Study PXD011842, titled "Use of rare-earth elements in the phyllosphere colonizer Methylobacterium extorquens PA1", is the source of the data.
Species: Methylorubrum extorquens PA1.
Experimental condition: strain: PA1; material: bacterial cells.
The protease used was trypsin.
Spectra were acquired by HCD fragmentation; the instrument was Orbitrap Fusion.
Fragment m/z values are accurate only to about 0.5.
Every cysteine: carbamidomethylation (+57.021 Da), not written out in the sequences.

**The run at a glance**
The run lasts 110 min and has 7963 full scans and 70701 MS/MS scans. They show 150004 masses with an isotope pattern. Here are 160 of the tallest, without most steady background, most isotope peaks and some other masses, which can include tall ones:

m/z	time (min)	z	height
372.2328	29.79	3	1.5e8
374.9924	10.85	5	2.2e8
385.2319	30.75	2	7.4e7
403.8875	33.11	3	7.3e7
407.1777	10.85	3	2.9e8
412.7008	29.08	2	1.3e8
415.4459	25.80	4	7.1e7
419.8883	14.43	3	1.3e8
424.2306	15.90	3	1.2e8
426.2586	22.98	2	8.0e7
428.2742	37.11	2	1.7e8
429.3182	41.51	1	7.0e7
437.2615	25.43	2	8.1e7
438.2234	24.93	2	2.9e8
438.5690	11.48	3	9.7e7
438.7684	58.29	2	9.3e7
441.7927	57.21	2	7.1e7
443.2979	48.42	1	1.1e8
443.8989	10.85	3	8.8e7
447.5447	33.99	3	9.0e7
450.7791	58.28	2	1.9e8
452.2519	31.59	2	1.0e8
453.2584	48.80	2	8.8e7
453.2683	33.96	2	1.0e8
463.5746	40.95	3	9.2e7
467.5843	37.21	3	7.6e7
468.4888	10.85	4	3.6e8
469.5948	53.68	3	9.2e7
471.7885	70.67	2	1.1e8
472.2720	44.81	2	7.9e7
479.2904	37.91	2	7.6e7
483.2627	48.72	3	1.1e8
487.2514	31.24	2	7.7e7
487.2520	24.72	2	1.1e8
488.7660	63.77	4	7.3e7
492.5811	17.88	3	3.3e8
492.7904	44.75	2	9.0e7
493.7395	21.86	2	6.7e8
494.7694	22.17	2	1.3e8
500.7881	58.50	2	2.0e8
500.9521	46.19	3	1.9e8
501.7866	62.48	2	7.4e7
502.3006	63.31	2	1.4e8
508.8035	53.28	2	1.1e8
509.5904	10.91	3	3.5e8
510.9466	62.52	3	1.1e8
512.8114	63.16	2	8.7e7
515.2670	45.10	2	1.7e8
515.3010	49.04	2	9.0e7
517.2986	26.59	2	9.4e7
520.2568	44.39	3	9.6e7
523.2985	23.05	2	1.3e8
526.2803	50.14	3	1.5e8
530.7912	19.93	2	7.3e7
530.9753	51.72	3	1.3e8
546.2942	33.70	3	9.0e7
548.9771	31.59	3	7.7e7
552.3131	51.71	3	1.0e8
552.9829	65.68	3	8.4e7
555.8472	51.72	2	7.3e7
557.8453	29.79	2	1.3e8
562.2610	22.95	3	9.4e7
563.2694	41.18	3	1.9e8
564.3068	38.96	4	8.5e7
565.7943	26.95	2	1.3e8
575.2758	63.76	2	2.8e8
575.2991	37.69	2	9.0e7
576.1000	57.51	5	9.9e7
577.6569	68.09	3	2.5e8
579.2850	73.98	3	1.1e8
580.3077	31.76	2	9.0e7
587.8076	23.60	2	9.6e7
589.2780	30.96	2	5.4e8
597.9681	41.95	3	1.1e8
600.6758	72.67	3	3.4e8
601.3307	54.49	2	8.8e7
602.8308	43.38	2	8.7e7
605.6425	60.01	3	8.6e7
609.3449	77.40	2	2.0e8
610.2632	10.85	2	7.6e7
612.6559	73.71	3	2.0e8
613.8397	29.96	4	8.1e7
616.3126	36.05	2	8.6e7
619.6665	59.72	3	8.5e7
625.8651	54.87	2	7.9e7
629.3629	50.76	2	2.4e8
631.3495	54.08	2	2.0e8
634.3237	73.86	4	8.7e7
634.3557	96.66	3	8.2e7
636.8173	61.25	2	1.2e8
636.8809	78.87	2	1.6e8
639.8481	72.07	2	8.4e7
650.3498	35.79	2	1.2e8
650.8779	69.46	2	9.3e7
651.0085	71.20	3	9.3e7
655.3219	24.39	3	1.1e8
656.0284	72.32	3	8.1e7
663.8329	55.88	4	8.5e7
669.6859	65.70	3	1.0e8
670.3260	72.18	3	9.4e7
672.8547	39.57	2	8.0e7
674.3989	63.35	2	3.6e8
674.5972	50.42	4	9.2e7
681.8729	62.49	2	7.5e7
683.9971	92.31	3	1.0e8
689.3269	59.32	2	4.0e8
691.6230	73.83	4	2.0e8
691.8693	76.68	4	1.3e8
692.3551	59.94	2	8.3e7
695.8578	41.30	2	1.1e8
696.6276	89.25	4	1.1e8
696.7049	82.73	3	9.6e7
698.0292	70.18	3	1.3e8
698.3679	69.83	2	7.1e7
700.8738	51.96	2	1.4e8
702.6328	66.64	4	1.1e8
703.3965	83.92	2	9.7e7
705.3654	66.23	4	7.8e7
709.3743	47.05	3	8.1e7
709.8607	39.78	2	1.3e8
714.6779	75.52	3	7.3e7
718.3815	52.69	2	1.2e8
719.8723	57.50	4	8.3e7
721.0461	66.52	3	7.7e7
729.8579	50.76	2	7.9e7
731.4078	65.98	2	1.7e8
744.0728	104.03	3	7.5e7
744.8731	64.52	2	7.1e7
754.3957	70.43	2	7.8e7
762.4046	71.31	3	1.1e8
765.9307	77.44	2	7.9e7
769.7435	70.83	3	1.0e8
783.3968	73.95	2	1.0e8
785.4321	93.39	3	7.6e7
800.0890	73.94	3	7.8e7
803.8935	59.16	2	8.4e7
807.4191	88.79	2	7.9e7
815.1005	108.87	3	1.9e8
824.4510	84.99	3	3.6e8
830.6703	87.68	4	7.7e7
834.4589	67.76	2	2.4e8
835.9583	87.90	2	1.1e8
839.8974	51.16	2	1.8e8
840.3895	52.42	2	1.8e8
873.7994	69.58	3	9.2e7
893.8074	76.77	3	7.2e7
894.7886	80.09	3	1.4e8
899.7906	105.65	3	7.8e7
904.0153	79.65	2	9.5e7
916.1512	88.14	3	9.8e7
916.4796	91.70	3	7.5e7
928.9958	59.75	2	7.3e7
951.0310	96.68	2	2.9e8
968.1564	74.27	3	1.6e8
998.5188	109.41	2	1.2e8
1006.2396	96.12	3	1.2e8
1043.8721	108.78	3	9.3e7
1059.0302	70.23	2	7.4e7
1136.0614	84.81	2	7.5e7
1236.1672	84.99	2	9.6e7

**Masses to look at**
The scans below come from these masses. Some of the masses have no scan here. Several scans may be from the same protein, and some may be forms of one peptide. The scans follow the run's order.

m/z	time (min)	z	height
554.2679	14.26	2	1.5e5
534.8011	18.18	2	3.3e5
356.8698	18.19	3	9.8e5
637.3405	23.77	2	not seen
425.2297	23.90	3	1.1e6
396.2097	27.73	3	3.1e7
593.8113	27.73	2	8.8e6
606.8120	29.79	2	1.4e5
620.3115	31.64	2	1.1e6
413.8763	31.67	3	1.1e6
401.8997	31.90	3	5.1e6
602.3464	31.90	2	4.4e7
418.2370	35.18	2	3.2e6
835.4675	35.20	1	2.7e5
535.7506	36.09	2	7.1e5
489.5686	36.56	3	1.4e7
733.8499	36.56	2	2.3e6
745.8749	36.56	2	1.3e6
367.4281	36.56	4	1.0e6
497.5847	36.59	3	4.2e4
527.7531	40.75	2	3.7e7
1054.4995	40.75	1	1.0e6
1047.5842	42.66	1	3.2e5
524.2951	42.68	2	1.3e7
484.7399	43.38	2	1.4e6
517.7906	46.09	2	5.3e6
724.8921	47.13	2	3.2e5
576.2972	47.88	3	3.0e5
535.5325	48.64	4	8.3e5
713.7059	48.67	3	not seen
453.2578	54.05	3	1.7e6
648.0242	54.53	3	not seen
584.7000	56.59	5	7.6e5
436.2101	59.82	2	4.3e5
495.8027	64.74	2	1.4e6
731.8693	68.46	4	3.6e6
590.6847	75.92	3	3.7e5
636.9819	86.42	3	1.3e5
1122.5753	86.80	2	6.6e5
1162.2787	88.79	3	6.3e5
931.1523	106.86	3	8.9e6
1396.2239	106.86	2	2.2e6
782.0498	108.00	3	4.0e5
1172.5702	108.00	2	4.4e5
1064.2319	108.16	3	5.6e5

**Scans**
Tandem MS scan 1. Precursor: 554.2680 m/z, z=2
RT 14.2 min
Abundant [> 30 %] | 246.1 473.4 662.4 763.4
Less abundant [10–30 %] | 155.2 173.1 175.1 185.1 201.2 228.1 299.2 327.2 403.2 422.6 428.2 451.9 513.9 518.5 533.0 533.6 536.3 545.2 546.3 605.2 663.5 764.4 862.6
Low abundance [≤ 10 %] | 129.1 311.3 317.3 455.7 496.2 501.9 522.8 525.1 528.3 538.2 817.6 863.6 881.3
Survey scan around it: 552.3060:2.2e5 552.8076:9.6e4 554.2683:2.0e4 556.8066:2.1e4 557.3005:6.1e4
Candidate: SGTVTGSDVER (prob. 0.99)
Peaks accounted for:
175.1,y1
228.1,b3-H2O
246.1,b3
317.3,a4
327.2,b4-H2O
403.2,y3
428.2,b5-H2O
473.4,y9-H2O++
518.5,y4
545.2,precursor-H2O++
605.2,y5
662.4,y6
663.5,y6 iso1
763.4,y7
764.4,y7 iso1
862.6,y8
863.6,y8 iso1

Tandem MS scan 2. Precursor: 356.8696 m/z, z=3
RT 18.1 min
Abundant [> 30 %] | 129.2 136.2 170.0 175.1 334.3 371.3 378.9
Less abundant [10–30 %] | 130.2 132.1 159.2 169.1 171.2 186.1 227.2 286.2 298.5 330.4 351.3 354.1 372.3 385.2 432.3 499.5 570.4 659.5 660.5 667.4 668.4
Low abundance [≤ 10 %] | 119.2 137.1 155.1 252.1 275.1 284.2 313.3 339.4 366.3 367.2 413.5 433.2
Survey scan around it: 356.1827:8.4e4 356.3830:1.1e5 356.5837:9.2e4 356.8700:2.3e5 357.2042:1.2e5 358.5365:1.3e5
Candidate: WGGTPAKPVR (prob. 0.99)
Peaks accounted for:
159.2,W immonium
175.1,y1
334.3,y6++
371.3,y3
372.3,y3 iso1
385.2,y7++ or b4-NH3
413.5,y8++
499.5,y4
570.4,y5 or b6
667.4,y6

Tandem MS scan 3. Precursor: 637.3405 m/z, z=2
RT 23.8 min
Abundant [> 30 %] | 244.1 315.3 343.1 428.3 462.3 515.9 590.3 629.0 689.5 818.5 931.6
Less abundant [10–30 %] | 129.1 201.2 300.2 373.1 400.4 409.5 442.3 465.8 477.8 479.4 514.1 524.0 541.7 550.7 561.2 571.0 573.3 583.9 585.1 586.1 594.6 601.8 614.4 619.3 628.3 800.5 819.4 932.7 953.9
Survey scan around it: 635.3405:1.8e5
Candidate: AGDVIEVKEASR (prob. 0.99)
Peaks accounted for:
129.1,b2
244.1,b3
343.1,b4
428.3,a5
462.3,y4
515.9,y9++
573.3,y10++ or y5-NH3
590.3,y5
601.8,y11++
628.3,precursor-H2O++
689.5,y6
800.5,y7-H2O
818.5,y7
819.4,y7 iso1
931.6,y8
932.7,y8 iso1

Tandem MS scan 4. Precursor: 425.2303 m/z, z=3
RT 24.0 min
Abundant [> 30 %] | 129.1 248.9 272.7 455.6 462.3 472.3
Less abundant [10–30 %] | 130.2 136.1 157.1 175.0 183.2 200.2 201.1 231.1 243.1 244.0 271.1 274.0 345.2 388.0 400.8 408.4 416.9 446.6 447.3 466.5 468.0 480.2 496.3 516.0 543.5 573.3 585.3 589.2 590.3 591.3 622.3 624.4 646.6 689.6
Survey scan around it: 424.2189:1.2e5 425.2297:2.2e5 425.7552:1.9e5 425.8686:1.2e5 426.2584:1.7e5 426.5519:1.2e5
Same neutral mass as scan 3, in a different charge state and at about the same time. Shared peaks include that scan's b2, b3, y4, y5 and y9++.
Candidate: AGDVIEVKEASR (prob. 0.99)
Peaks accounted for:
129.1,b2
157.1,y1-H2O
175.0,y1
244.0,b3
345.2,y6++
462.3,y4
466.5,y8++
516.0,y9++
573.3,y10++ or y5-NH3
585.3,b6
590.3,y5

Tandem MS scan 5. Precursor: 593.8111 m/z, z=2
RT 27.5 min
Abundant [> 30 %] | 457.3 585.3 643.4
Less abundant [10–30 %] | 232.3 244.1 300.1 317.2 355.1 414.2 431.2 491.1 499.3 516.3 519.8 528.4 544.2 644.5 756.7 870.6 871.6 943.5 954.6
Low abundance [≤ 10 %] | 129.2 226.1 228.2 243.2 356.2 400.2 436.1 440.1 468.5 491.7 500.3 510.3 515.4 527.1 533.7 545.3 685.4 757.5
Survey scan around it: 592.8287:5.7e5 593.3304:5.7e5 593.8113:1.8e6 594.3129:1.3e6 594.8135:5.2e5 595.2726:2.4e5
Candidate: MGQNIWGRPK (prob. 0.99)
Peaks accounted for:
129.2,y1-H2O
226.1,y2-H2O
244.1,y2
300.1,b3-NH3
317.2,b3
400.2,y3
414.2,b4-NH3
431.2,b4
436.1,y7++
457.3,y4
516.3,a5
528.4,y9++
544.2,b5
643.4,y5
644.5,y5 iso1
756.7,y6
757.5,y6 iso1
870.6,y7
871.6,y7 iso1
943.5,b8

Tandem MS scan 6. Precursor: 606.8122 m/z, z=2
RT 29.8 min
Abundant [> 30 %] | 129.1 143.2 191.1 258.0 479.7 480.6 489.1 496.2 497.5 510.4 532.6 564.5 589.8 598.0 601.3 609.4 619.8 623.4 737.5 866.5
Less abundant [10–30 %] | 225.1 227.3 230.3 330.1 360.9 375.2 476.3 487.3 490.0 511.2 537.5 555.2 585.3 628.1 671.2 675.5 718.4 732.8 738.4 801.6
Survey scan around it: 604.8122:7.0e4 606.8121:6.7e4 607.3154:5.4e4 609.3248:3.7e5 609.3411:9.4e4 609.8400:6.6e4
Candidate: SMQEGAIAHLR (prob. 0.98)
Peaks accounted for:
191.1,a2
330.1,b3-NH3
476.3,b4
496.2,y4
598.0,precursor-H2O++
609.4,y5
737.5,y7
738.4,y7 iso1
866.5,y8

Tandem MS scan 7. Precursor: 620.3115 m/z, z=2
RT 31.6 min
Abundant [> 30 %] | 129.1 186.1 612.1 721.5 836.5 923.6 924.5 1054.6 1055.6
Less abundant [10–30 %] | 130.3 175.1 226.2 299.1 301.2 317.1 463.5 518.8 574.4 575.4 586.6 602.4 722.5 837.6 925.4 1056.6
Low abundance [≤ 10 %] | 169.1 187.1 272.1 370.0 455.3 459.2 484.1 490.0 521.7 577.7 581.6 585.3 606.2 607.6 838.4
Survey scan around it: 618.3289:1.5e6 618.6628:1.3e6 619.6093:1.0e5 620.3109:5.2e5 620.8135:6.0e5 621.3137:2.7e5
Candidate: GKMSDFGTQLR (prob. 0.99)
Peaks accounted for:
169.1,b2-NH3
175.1,y1
186.1,b2
299.1,b3-H2O
317.1,b3
574.4,y5
575.4,y5 iso1
721.5,y6
836.5,y7
837.6,y7 iso1
923.6,y8
1054.6,y9

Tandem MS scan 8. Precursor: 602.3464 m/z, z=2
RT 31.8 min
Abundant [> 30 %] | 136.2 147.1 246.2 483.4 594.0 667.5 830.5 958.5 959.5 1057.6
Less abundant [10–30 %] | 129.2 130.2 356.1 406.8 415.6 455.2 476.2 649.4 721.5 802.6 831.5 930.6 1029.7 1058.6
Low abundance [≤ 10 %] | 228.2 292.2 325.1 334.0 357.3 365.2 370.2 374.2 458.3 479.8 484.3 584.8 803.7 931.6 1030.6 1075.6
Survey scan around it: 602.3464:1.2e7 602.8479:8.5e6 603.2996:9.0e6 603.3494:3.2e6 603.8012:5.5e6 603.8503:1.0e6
Candidate: RVNIPSYQVK (prob. 0.99)
Peaks accounted for:
129.2,a1 or y1-H2O
136.2,Y immonium
147.1,y1
246.2,y2
370.2,b3
374.2,y3
406.8,b7-H2O++
479.8,b8++
483.4,b4
484.3,b4 iso1
649.4,b6-H2O
667.5,b6
721.5,y6
802.6,a7
830.5,b7
831.5,b7 iso1
930.6,y8-H2O or a8
958.5,b8
959.5,b8 iso1
1029.7,a9 or y9-H2O
1057.6,b9
1058.6,b9 iso1

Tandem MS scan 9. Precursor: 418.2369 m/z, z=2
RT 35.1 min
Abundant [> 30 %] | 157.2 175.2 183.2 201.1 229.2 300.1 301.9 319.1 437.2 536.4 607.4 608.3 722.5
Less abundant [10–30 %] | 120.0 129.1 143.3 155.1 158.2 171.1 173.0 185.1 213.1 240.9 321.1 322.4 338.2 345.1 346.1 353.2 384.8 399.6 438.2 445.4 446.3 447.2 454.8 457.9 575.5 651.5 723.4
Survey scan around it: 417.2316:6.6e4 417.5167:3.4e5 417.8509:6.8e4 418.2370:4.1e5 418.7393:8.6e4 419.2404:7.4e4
Candidate: LDAVVYR (prob. 0.99)
Peaks accounted for:
157.2,y1-H2O
175.2,y1
201.1,a2
229.2,b2
300.1,b3
338.2,y2
437.2,y3
438.2,y3 iso1
536.4,y4
607.4,y5
608.3,y5 iso1
722.5,y6
723.4,y6 iso1

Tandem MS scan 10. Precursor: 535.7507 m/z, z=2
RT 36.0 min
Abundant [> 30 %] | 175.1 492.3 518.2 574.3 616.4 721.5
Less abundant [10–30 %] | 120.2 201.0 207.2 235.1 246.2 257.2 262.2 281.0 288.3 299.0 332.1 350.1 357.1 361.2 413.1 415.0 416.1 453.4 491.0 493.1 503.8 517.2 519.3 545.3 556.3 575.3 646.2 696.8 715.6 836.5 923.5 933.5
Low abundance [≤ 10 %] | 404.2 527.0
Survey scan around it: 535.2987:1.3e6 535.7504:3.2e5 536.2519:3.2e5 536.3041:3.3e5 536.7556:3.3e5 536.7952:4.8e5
Relative to scan 7, this peptide measures about 169.12 Da lighter. Shared peaks include that scan's y1, y5, y6, y7 and y8.
Candidate: M[Oxidation]SDFGTQLR (prob. 0.99)
Peaks accounted for:
120.2,F immonium
175.1,y1
207.2,a2
235.1,b2
288.3,y2
332.1,b3-H2O
350.1,b3
361.2,y6++
416.1,y3
517.2,y4
527.0,precursor-H2O++
556.3,y5-H2O
574.3,y5
575.3,y5 iso1
721.5,y6
836.5,y7
923.5,y8

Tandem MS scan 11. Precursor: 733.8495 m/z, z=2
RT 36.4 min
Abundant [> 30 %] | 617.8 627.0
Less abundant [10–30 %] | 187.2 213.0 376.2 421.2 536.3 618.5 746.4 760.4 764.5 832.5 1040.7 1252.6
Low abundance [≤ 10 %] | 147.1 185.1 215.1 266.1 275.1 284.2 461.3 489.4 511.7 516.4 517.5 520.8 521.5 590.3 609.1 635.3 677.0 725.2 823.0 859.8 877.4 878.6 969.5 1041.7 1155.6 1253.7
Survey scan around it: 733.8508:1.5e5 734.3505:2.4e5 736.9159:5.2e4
Candidate: DVPDYIEVDHHK (prob. 0.99)
Peaks accounted for:
147.1,y1
187.2,a2
215.1,b2
266.1,y2-H2O
284.2,y2 or a3
421.2,y3
520.8,y8++
536.3,y4
590.3,b5
617.8,y10-H2O++
627.0,y10++
635.3,y5
746.4,y6-H2O
764.5,y6
832.5,b7
877.4,y7
878.6,y7 iso1
1040.7,y8
1041.7,y8 iso1
1252.6,y10
1253.7,y10 iso1

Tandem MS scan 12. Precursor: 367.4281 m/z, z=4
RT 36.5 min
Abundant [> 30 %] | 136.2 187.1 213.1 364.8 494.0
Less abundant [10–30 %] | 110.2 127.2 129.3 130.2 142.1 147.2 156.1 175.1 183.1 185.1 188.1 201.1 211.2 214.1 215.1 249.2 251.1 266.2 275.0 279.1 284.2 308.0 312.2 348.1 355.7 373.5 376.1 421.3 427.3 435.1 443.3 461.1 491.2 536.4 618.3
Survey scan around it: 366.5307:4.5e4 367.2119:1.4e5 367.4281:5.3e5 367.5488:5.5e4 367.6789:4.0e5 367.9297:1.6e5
The same neutral mass as scan 11, in a different charge state and at about the same time. Shared peaks include that scan's b2, y1, y3 and y4.
Candidate: DVPDYIEVDHHK (prob. 0.99)
Peaks accounted for:
110.2,H immonium
136.2,Y immonium
147.2,y1
187.1,a2
215.1,b2
284.2,y2
312.2,b3
421.3,y3
427.3,b4
536.4,y4

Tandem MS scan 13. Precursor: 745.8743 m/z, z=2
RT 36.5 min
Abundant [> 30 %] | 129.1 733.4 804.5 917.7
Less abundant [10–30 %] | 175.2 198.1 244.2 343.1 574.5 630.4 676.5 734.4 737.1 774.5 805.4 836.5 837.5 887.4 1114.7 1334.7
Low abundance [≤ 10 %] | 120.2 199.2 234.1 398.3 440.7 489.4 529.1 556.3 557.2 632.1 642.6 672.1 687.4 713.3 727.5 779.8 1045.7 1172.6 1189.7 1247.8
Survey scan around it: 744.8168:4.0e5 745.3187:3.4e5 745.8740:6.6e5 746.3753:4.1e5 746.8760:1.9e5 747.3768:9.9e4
Candidate: IGMGSQIAGSSNVNR (prob. 0.99)
Peaks accounted for:
175.2,y1
556.3,b6-H2O
574.5,b6
676.5,y6
687.4,b7
733.4,y7
734.4,y7 iso1
737.1,precursor-H2O++
804.5,y8
805.4,y8 iso1
917.7,y9
1045.7,y10
1114.7,y11-H2O
1172.6,y12-NH3
1189.7,y12

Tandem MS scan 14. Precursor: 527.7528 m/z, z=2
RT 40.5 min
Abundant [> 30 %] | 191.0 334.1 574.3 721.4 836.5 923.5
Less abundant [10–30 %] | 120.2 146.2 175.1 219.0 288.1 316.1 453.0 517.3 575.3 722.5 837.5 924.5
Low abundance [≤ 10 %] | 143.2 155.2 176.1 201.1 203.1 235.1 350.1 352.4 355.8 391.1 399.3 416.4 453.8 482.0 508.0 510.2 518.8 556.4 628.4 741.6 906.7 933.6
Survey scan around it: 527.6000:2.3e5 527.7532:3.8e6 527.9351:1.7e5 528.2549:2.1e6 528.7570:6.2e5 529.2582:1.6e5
Compared with scan 10, the neutral mass is about 16.00 Da lighter. Shared peaks include that scan's y1, y2, y3, y4, y5, y6, y7 and y8. Moved by the same mass: scan 10's b2 to 219.0, b3 to 334.1.
Candidate: MSDFGTQLR (prob. 0.99)
Peaks accounted for:
120.2,F immonium
175.1,y1
191.0,a2
201.1,b2-H2O
219.0,b2
288.1,y2
316.1,b3-H2O
334.1,b3
399.3,y3-NH3
416.4,y3
510.2,a5
517.3,y4
518.8,precursor-H2O++
556.4,y5-H2O
574.3,y5
575.3,y5 iso1
721.4,y6
722.5,y6 iso1
836.5,y7
837.5,y7 iso1
923.5,y8
924.5,y8 iso1

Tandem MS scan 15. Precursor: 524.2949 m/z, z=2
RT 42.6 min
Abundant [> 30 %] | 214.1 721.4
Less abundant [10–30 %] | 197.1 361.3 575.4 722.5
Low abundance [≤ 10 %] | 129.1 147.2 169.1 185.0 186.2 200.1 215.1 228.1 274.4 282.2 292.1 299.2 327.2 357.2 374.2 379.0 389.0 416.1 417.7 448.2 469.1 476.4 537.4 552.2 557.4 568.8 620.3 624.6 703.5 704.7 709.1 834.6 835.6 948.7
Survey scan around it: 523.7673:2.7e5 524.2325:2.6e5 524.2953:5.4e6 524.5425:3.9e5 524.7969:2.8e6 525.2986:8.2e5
Against scan 8, the neutral mass is about 156.10 Da lighter. Recurring here: that scan's y1, y3 and y6. Moved by the same mass: that scan's b3 to 214.1 (b2 here), b4 to 327.2 (b3 here).
Candidate: VNIPSYQVK (prob. 0.99)
Peaks accounted for:
129.1,y1-H2O
147.2,y1
197.1,b2-NH3
214.1,b2
228.1,y2-H2O
299.2,a3
327.2,b3
357.2,y3-NH3
361.3,y6++
374.2,y3
537.4,y4
624.6,y5
703.5,y6-H2O
721.4,y6
722.5,y6 iso1
834.6,y7
835.6,y7 iso1
948.7,y8

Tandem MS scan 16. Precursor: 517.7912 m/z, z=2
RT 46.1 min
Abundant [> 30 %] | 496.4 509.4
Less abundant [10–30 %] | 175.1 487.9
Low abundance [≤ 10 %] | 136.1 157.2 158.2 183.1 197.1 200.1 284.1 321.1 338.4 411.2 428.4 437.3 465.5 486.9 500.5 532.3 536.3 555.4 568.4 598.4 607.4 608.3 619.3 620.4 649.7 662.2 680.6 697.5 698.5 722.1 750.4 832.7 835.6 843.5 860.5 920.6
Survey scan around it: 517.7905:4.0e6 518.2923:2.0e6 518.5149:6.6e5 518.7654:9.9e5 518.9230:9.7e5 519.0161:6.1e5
Against scan 9, the neutral mass is about 199.11 Da heavier. The peaks in common include scan 9's y1, y2, y3, y4 and y5. Moved by the same mass: that scan's b2 to 428.4 (b3 here).
Candidate: [Carbamyl]-RLDAVVYR (prob. 0.85)
Peaks accounted for:
136.1,Y immonium
157.2,y1-H2O
158.2,y1-NH3
175.1,y1
200.1,b1
338.4,y2
411.2,b3-NH3
428.4,b3
437.3,y3
536.3,y4
598.4,b5
607.4,y5
608.3,y5 iso1
697.5,b6
698.5,b6 iso1
835.6,y7
843.5,b7-NH3
860.5,b7

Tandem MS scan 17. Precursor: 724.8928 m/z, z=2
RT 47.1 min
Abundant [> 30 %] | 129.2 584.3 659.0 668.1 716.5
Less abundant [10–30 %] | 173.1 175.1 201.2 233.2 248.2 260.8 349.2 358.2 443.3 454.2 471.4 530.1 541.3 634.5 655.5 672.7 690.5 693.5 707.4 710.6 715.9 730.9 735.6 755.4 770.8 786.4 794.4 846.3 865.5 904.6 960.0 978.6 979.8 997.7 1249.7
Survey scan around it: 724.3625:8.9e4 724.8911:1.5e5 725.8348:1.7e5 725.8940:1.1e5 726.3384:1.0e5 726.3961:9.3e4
Candidate: KAASLLADKVGFDN (prob. 0.99)
Peaks accounted for:
248.2,y2
358.2,b4
454.2,b5-NH3
471.4,b5
584.3,b6
655.5,b7
659.0,b13++
715.9,precursor-H2O++
794.4,y7
865.5,y8
978.6,y9
979.8,b10-H2O
997.7,b10
1249.7,y12

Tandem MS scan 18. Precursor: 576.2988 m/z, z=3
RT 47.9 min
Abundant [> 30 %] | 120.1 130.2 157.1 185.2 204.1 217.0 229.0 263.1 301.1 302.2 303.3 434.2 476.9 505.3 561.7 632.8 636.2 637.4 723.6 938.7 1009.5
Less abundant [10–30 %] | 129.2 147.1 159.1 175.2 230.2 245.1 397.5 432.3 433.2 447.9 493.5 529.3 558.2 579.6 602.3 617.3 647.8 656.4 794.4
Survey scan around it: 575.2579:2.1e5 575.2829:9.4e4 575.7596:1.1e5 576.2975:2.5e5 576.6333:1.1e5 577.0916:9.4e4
Candidate: FDGGVELAGSASPHVVGK (prob. 0.99)
Peaks accounted for:
120.1,F immonium
129.2,y1-H2O
147.1,y1
204.1,y2
245.1,b2-H2O
263.1,b2
432.3,y9-H2O++
505.3,y11++
561.7,y12++
617.3,y13-H2O++
636.2,y6
723.6,y7
794.4,y8
938.7,y10
1009.5,y11

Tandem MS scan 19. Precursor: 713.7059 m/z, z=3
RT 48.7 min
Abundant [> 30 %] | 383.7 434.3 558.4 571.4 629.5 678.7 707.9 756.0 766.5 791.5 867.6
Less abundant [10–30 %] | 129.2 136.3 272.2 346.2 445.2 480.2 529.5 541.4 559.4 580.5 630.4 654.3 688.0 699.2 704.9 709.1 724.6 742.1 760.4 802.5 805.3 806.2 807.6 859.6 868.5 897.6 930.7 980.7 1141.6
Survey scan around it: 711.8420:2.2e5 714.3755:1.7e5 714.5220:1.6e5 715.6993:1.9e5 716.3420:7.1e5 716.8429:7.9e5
Candidate: IGRDCSIGAGATLTHALVGNR (prob. 0.99)
Peaks accounted for:
272.2,y2-NH3
346.2,y3
383.7,y7++
434.3,y8++
541.4,y10++ or y5-NH3
558.4,y5
559.4,y5 iso1
571.4,b12-H2O++
580.5,b12++
629.5,y6
630.4,y6 iso1
678.7,b14-H2O++
707.9,precursor-H2O+++
756.0,b15++
766.5,y7
791.5,b16++
802.5,b7
859.6,b8
867.6,y8
868.5,y8 iso1
897.6,b18++
980.7,y9
1141.6,b12-H2O

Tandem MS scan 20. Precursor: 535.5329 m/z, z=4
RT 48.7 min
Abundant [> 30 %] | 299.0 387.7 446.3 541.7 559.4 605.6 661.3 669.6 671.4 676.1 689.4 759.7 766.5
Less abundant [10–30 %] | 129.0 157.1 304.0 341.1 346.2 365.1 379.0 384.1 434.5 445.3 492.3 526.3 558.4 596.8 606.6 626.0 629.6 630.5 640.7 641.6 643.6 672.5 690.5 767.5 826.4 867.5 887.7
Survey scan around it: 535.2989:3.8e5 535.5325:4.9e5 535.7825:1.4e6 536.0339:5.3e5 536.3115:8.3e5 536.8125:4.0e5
Same neutral mass as scan 19, in a different charge state and at about the same time. The peaks in common include scan 19's y3, y5, y6, y7, y7++, y8 and y8++.
Candidate: IGRDCSIGAGATLTHALVGNR (prob. 0.99)
Peaks accounted for:
346.2,y3
384.1,y7++
434.5,y8++
445.3,y4
541.7,y10++
558.4,y5
605.6,y12++
629.6,y6
669.6,y14++
671.4,b6-H2O
672.5,b6-H2O iso1
676.1,y20+++
689.4,b6
690.5,b6 iso1
766.5,y7
767.5,y7 iso1
867.5,y8

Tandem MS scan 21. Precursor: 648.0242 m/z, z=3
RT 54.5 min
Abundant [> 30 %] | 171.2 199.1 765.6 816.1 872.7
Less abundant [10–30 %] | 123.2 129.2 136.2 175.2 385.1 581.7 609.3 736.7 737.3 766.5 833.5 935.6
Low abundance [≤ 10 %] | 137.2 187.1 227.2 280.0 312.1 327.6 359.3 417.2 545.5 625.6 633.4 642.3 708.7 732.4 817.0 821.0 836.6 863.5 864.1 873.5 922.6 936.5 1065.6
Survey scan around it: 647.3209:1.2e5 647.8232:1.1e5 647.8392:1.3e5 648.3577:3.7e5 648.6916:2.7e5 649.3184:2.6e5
Candidate: VVLTGGASQLVGMPETARR (prob. 0.90)
Peaks accounted for:
171.2,a2
175.2,y1
199.1,b2
312.1,b3
385.1,y3-NH3 or a4
642.3,precursor-H2O+++
708.7,y13++
736.7,y14++
765.6,y15++
816.1,y16++
863.5,y17-H2O++
872.7,y17++
1065.6,b12-NH3

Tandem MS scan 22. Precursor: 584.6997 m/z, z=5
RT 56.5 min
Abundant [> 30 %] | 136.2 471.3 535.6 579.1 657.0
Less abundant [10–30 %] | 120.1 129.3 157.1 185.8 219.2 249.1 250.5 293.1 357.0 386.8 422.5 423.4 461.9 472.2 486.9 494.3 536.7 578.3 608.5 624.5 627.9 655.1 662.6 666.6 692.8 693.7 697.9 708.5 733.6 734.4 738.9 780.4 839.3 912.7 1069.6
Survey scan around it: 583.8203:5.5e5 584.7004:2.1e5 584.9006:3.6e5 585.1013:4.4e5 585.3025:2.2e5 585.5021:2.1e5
Candidate: LYEEAMRPGSLFAAAGVSPGAHVHPQAR (prob. 0.90)
Peaks accounted for:
120.1,F immonium
136.2,Y immonium
157.1,y1-H2O
249.1,a2
471.3,y4
472.2,y4 iso1
486.9,y9++ or b8-H2O++
535.6,b4 or y10++
579.1,y11++
608.5,y5
624.5,b11++
657.0,y13++
692.8,y14++
733.6,b13++
1069.6,y10

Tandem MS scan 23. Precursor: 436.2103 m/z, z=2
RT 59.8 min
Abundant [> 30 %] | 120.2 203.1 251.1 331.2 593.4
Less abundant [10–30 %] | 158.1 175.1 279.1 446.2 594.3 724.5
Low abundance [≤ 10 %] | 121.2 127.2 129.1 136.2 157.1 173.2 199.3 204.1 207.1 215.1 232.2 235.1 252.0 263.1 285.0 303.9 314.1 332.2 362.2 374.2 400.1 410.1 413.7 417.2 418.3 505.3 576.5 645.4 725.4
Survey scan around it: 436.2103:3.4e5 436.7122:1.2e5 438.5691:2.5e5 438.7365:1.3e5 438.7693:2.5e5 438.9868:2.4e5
Candidate: FMFDVGR (prob. 0.99)
Peaks accounted for:
158.1,y1-NH3
175.1,y1
232.2,y2
251.1,a2
279.1,b2
314.1,y3-NH3
331.2,y3
446.2,y4
593.4,y5
594.3,y5 iso1
724.5,y6
725.4,y6 iso1

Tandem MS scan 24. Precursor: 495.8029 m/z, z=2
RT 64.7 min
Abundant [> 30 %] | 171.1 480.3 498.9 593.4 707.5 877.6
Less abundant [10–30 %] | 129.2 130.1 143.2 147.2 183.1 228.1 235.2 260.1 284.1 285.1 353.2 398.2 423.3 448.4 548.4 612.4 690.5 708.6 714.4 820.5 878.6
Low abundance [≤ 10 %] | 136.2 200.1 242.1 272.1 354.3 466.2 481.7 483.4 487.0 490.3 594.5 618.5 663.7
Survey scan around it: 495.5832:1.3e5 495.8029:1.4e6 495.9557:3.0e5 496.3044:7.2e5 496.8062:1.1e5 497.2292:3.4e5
Candidate: LGINIGYLK (prob. 0.99)
Peaks accounted for:
129.2,y1-H2O
136.2,Y immonium
143.2,a2
147.2,y1
171.1,b2
242.1,y2-H2O
260.1,y2
284.1,b3
398.2,b4
423.3,y3
480.3,y4
487.0,precursor-H2O++
593.4,y5
594.5,y5 iso1
707.5,y6
708.6,y6 iso1
714.4,b7-NH3
820.5,y7
877.6,y8
878.6,y8 iso1

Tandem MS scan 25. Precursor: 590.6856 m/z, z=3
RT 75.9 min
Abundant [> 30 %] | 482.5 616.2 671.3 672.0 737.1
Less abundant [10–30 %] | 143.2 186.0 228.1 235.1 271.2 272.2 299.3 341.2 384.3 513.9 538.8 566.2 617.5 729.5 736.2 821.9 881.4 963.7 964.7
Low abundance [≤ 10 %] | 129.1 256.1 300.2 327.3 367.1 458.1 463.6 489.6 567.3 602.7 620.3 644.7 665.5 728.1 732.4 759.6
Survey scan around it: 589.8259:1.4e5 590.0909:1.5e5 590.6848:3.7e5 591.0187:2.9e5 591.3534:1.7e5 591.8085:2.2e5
Candidate: AGGLLQGPLPHLLIASGR (prob. 0.90)
Peaks accounted for:
129.1,b2
186.0,b3
271.2,a4 or b6++
299.3,b4
384.3,a5
482.5,y9++
538.8,y10++
616.2,y6 or y12++
729.5,y7
821.9,y16++
963.7,y9
964.7,y9 iso1

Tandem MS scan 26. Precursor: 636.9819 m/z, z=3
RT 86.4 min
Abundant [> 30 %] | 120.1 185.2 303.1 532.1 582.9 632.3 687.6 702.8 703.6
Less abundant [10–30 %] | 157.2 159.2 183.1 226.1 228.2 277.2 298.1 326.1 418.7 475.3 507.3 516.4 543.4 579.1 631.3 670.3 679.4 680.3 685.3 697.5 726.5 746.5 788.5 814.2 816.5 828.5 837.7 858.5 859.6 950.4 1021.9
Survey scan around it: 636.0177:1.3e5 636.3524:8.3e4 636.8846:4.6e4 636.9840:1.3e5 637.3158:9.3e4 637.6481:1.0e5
Candidate: IYWQGPTLGFDVGGDGAR (prob. 0.99)
Peaks accounted for:
120.1,F immonium
157.2,y1-H2O
159.2,W immonium
228.2,y2-H2O
277.2,b2
303.1,y3
475.3,y5
532.1,y6 or y11++
582.9,y12++
680.3,b12-H2O++
746.5,b14++ or y8
828.5,b7-H2O
950.4,y10

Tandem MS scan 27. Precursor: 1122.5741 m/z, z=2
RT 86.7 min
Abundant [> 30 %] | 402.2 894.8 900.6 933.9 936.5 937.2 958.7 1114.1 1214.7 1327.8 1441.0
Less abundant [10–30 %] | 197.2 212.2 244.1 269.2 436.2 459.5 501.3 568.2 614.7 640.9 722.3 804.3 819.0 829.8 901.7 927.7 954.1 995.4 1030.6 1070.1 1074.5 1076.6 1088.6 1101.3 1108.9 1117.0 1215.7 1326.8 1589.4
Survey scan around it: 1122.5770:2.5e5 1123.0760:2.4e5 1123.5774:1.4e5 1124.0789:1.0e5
Candidate: WGEPNGYILGQEASGAIVGGLR (prob. 0.99)
Peaks accounted for:
244.1,b2
402.2,y4
501.3,y5
614.7,y6
804.3,b7
829.8,y9
900.6,y10
901.7,y10 iso1
927.7,y19-H2O++
936.5,y19++
1030.6,b9
1214.7,y13
1326.8,b12-H2O
1327.8,y14
1441.0,y15

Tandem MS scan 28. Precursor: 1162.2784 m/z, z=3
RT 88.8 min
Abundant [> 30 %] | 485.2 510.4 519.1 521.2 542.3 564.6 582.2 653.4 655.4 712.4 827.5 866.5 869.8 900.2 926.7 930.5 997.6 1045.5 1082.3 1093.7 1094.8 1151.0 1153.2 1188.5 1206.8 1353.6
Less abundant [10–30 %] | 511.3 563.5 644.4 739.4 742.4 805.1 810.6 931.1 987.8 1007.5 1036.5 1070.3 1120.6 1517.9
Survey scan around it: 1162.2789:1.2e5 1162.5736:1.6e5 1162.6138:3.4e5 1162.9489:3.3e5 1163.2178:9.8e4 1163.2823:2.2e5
Candidate: LEDGMRIDPGAVVGPGAEIGSGTVLGPNAVIGPNVR (prob. 0.90)
Peaks accounted for:
485.2,y4
519.1,y10++
542.3,y5
653.4,y13++
655.4,y6
930.5,b8
1036.5,y10
1093.7,y11
1206.8,y12
1353.6,b13

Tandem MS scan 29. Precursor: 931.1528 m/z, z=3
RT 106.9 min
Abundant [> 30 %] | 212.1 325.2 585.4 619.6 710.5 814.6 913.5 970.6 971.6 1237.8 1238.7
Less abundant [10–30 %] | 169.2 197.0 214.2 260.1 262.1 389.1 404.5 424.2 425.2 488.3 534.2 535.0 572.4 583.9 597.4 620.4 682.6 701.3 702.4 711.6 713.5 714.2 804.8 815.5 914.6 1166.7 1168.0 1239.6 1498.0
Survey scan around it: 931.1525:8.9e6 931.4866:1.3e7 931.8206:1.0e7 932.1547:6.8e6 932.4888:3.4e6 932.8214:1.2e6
Candidate: IPGLTEVPYPVQMEPNLVIEFYSR (prob. 0.90)
Peaks accounted for:
262.1,y2
404.5,b8++
425.2,y3
572.4,y4
583.9,b11++
619.6,y10++
701.3,y5
710.5,b7
711.6,b7 iso1
713.5,b13++
814.6,y6
815.5,y6 iso1
913.5,y7
914.6,y7 iso1
970.6,b9
971.6,b9 iso1
1166.7,b11
1237.8,y10
1238.7,y10 iso1
1498.0,y12

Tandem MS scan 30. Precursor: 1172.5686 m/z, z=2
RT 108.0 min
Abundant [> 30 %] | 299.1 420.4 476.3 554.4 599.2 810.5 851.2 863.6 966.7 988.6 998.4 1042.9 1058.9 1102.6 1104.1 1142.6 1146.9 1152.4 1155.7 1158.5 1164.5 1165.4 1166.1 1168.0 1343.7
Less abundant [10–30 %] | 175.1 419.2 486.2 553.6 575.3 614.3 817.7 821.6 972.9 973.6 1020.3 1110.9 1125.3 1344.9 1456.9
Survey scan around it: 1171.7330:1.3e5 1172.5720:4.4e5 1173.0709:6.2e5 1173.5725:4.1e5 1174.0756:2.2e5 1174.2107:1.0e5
Candidate: DIAADLCEIGLANSYYVGLMR (prob. 0.99)
Peaks accounted for:
175.1,y1
419.2,y3
476.3,y4
486.2,b5
575.3,y5
973.6,a9
988.6,y8
1058.9,y19++
1102.6,y9
1343.7,y12
1456.9,y13

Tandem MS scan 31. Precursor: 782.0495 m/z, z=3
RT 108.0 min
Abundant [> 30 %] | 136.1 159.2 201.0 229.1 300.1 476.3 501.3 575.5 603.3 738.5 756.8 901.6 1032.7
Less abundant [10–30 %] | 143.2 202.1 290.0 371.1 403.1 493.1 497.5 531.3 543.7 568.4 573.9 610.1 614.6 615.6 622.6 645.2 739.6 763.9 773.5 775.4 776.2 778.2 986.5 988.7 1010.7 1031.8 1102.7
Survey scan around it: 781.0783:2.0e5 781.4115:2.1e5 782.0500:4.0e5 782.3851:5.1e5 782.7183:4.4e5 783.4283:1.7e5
Same neutral mass as scan 30, in a different charge state and at about the same time. Shared peaks include that scan's y4, y5, y8 and y9.
Candidate: DIAADLCEIGLANSYYVGLMR (prob. 0.90)
Peaks accounted for:
136.1,Y immonium
201.0,a2
229.1,b2
300.1,b3
371.1,b4
476.3,y4
575.5,y5
738.5,y6
739.6,y6 iso1
776.2,precursor-H2O+++
901.6,y7
988.7,y8
1102.7,y9

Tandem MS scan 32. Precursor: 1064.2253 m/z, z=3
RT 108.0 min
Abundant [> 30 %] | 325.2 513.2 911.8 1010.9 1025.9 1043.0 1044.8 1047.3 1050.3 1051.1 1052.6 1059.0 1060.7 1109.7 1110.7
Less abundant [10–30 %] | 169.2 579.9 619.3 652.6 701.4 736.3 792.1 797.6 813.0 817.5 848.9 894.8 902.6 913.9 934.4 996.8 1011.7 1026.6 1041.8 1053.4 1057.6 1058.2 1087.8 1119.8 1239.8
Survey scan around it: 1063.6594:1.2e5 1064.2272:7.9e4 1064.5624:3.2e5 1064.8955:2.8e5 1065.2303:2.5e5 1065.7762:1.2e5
Candidate: [Carbamyl]-VTRIPGLTEVPYPVQMEPNLVIEFYSR (prob. 0.30)
Peaks accounted for:
513.2,b4
619.3,y10++
701.4,y5
797.6,y6-NH3
902.6,y15-H2O++
911.8,y15++
1025.9,b18++
1041.8,y17++
1109.7,b10
1110.7,b10 iso1

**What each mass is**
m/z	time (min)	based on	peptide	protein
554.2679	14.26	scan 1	SGTVTGSDVER	ftsA
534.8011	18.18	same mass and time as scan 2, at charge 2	WGGTPAKPVR	lpxD
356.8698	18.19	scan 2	WGGTPAKPVR	lpxD
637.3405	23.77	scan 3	AGDVIEVKEASR	rpsD
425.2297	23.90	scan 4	AGDVIEVKEASR	rpsD
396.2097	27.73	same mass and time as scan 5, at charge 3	MGQNIWGRPK	rpsD
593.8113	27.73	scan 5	MGQNIWGRPK	rpsD
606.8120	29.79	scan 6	SMQEGAIAHLR	Uncharacterized protein (A0A1S1P6P4)
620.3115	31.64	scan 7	GKMSDFGTQLR	rpsD
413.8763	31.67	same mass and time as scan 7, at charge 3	GKMSDFGTQLR	rpsD
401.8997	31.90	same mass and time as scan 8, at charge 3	RVNIPSYQVK	rpsD
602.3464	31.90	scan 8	RVNIPSYQVK	rpsD
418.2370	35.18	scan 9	LDAVVYR	rpsD
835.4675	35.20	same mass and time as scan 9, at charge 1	LDAVVYR	rpsD
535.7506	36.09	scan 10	M[Oxidation]SDFGTQLR	rpsD
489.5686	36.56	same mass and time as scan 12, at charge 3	DVPDYIEVDHHK	rpsD
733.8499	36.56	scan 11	DVPDYIEVDHHK	rpsD
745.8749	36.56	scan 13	IGMGSQIAGSSNVNR	lpxD
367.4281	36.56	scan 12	DVPDYIEVDHHK	rpsD
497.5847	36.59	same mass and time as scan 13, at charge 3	IGMGSQIAGSSNVNR	lpxD
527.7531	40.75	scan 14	MSDFGTQLR	rpsD
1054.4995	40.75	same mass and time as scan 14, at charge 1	MSDFGTQLR	rpsD
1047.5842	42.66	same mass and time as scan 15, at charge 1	VNIPSYQVK	rpsD
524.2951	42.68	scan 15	VNIPSYQVK	rpsD
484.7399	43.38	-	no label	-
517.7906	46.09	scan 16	[Carbamyl]-RLDAVVYR	rpsD
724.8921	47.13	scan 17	KAASLLADKVGFDN	Iron ABC transporter substrate-binding protein (A0A1S1PBS0)
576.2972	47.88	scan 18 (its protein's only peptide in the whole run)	FDGGVELAGSASPHVVGK	OsmC family protein (A0AAX3WEZ6) (rests on one peptide)
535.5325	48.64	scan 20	IGRDCSIGAGATLTHALVGNR	lpxD
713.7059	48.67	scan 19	IGRDCSIGAGATLTHALVGNR	lpxD
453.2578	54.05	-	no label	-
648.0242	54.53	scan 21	VVLTGGASQLVGMPETARR	ftsA
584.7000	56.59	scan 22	LYEEAMRPGSLFAAAGVSPGAHVHPQAR	lpxD
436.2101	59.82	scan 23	FMFDVGR	Uncharacterized protein (A0A1S1P6P4)
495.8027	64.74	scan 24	LGINIGYLK	DUF1134 domain-containing protein (A0AAX3WK94)
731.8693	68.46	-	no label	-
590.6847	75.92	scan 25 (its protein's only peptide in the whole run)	AGGLLQGPLPHLLIASGR	Nucleoside-diphosphate sugar epimerase (A0A2N9AWH9) (rests on one peptide)
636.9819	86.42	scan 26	IYWQGPTLGFDVGGDGAR	DUF1134 domain-containing protein (A0AAX3WK94)
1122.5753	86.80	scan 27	WGEPNGYILGQEASGAIVGGLR	DUF1134 domain-containing protein (A0AAX3WK94)
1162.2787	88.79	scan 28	LEDGMRIDPGAVVGPGAEIGSGTVLGPNAVIGPNVR	lpxD
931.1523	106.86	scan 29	IPGLTEVPYPVQMEPNLVIEFYSR	rpsD
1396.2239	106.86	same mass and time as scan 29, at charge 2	IPGLTEVPYPVQMEPNLVIEFYSR	rpsD
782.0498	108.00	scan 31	DIAADLCEIGLANSYYVGLMR	Iron ABC transporter substrate-binding protein (A0A1S1PBS0)
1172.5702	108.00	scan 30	DIAADLCEIGLANSYYVGLMR	Iron ABC transporter substrate-binding protein (A0A1S1PBS0)
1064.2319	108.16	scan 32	[Carbamyl]-VTRIPGLTEVPYPVQMEPNLVIEFYSR (only a guess)	rpsD, if the peptide is right

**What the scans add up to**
- Scans 1 and 21: 2 peptides of Cell division protein FtsA (ftsA, A0A1S1P3B6, Methylorubrum extorquens). These scans cover residues 123-133 and 350-368 of its 440 residues.
- Scans 2, 13, 19, 20, 22 and 28: 5 peptides of UDP-3-O-acylglucosamine N-acyltransferase (lpxD, A9W4H0, Methylorubrum extorquens). These scans cover residues 103-187, 297-311 and 319-328 of its 351 residues.
- Scans 3, 4, 5, 7, 8, 9, 10, 11, 12, 14, 15, 16 and 29: 10 peptides of Small ribosomal subunit protein uS4 (rpsD, A9W966, Methylorubrum extorquens). These scans cover residues 15-24, 43-53, 95-102, 127-148, 163-174 and 182-205 of its 205 residues. Scan 32 may belong here too.
- Scans 6 and 23: 2 peptides of Uncharacterized protein (BK022_06610, A0A1S1P6P4, Methylorubrum extorquens). These scans cover residues 132-138 and 271-281 of its 297 residues.
- Scans 17, 30 and 31: 2 peptides of Iron ABC transporter substrate-binding protein (BK022_05470, A0A1S1PBS0, Methylorubrum extorquens). These scans cover residues 206-226 and 328-341 of its 341 residues.
- Scans 24, 26 and 27: 3 peptides of DUF1134 domain-containing protein (KEC54_10165, A0AAX3WK94, Methylorubrum extorquens). These scans cover residues 79-100, 116-133 and 187-195 of its 205 residues.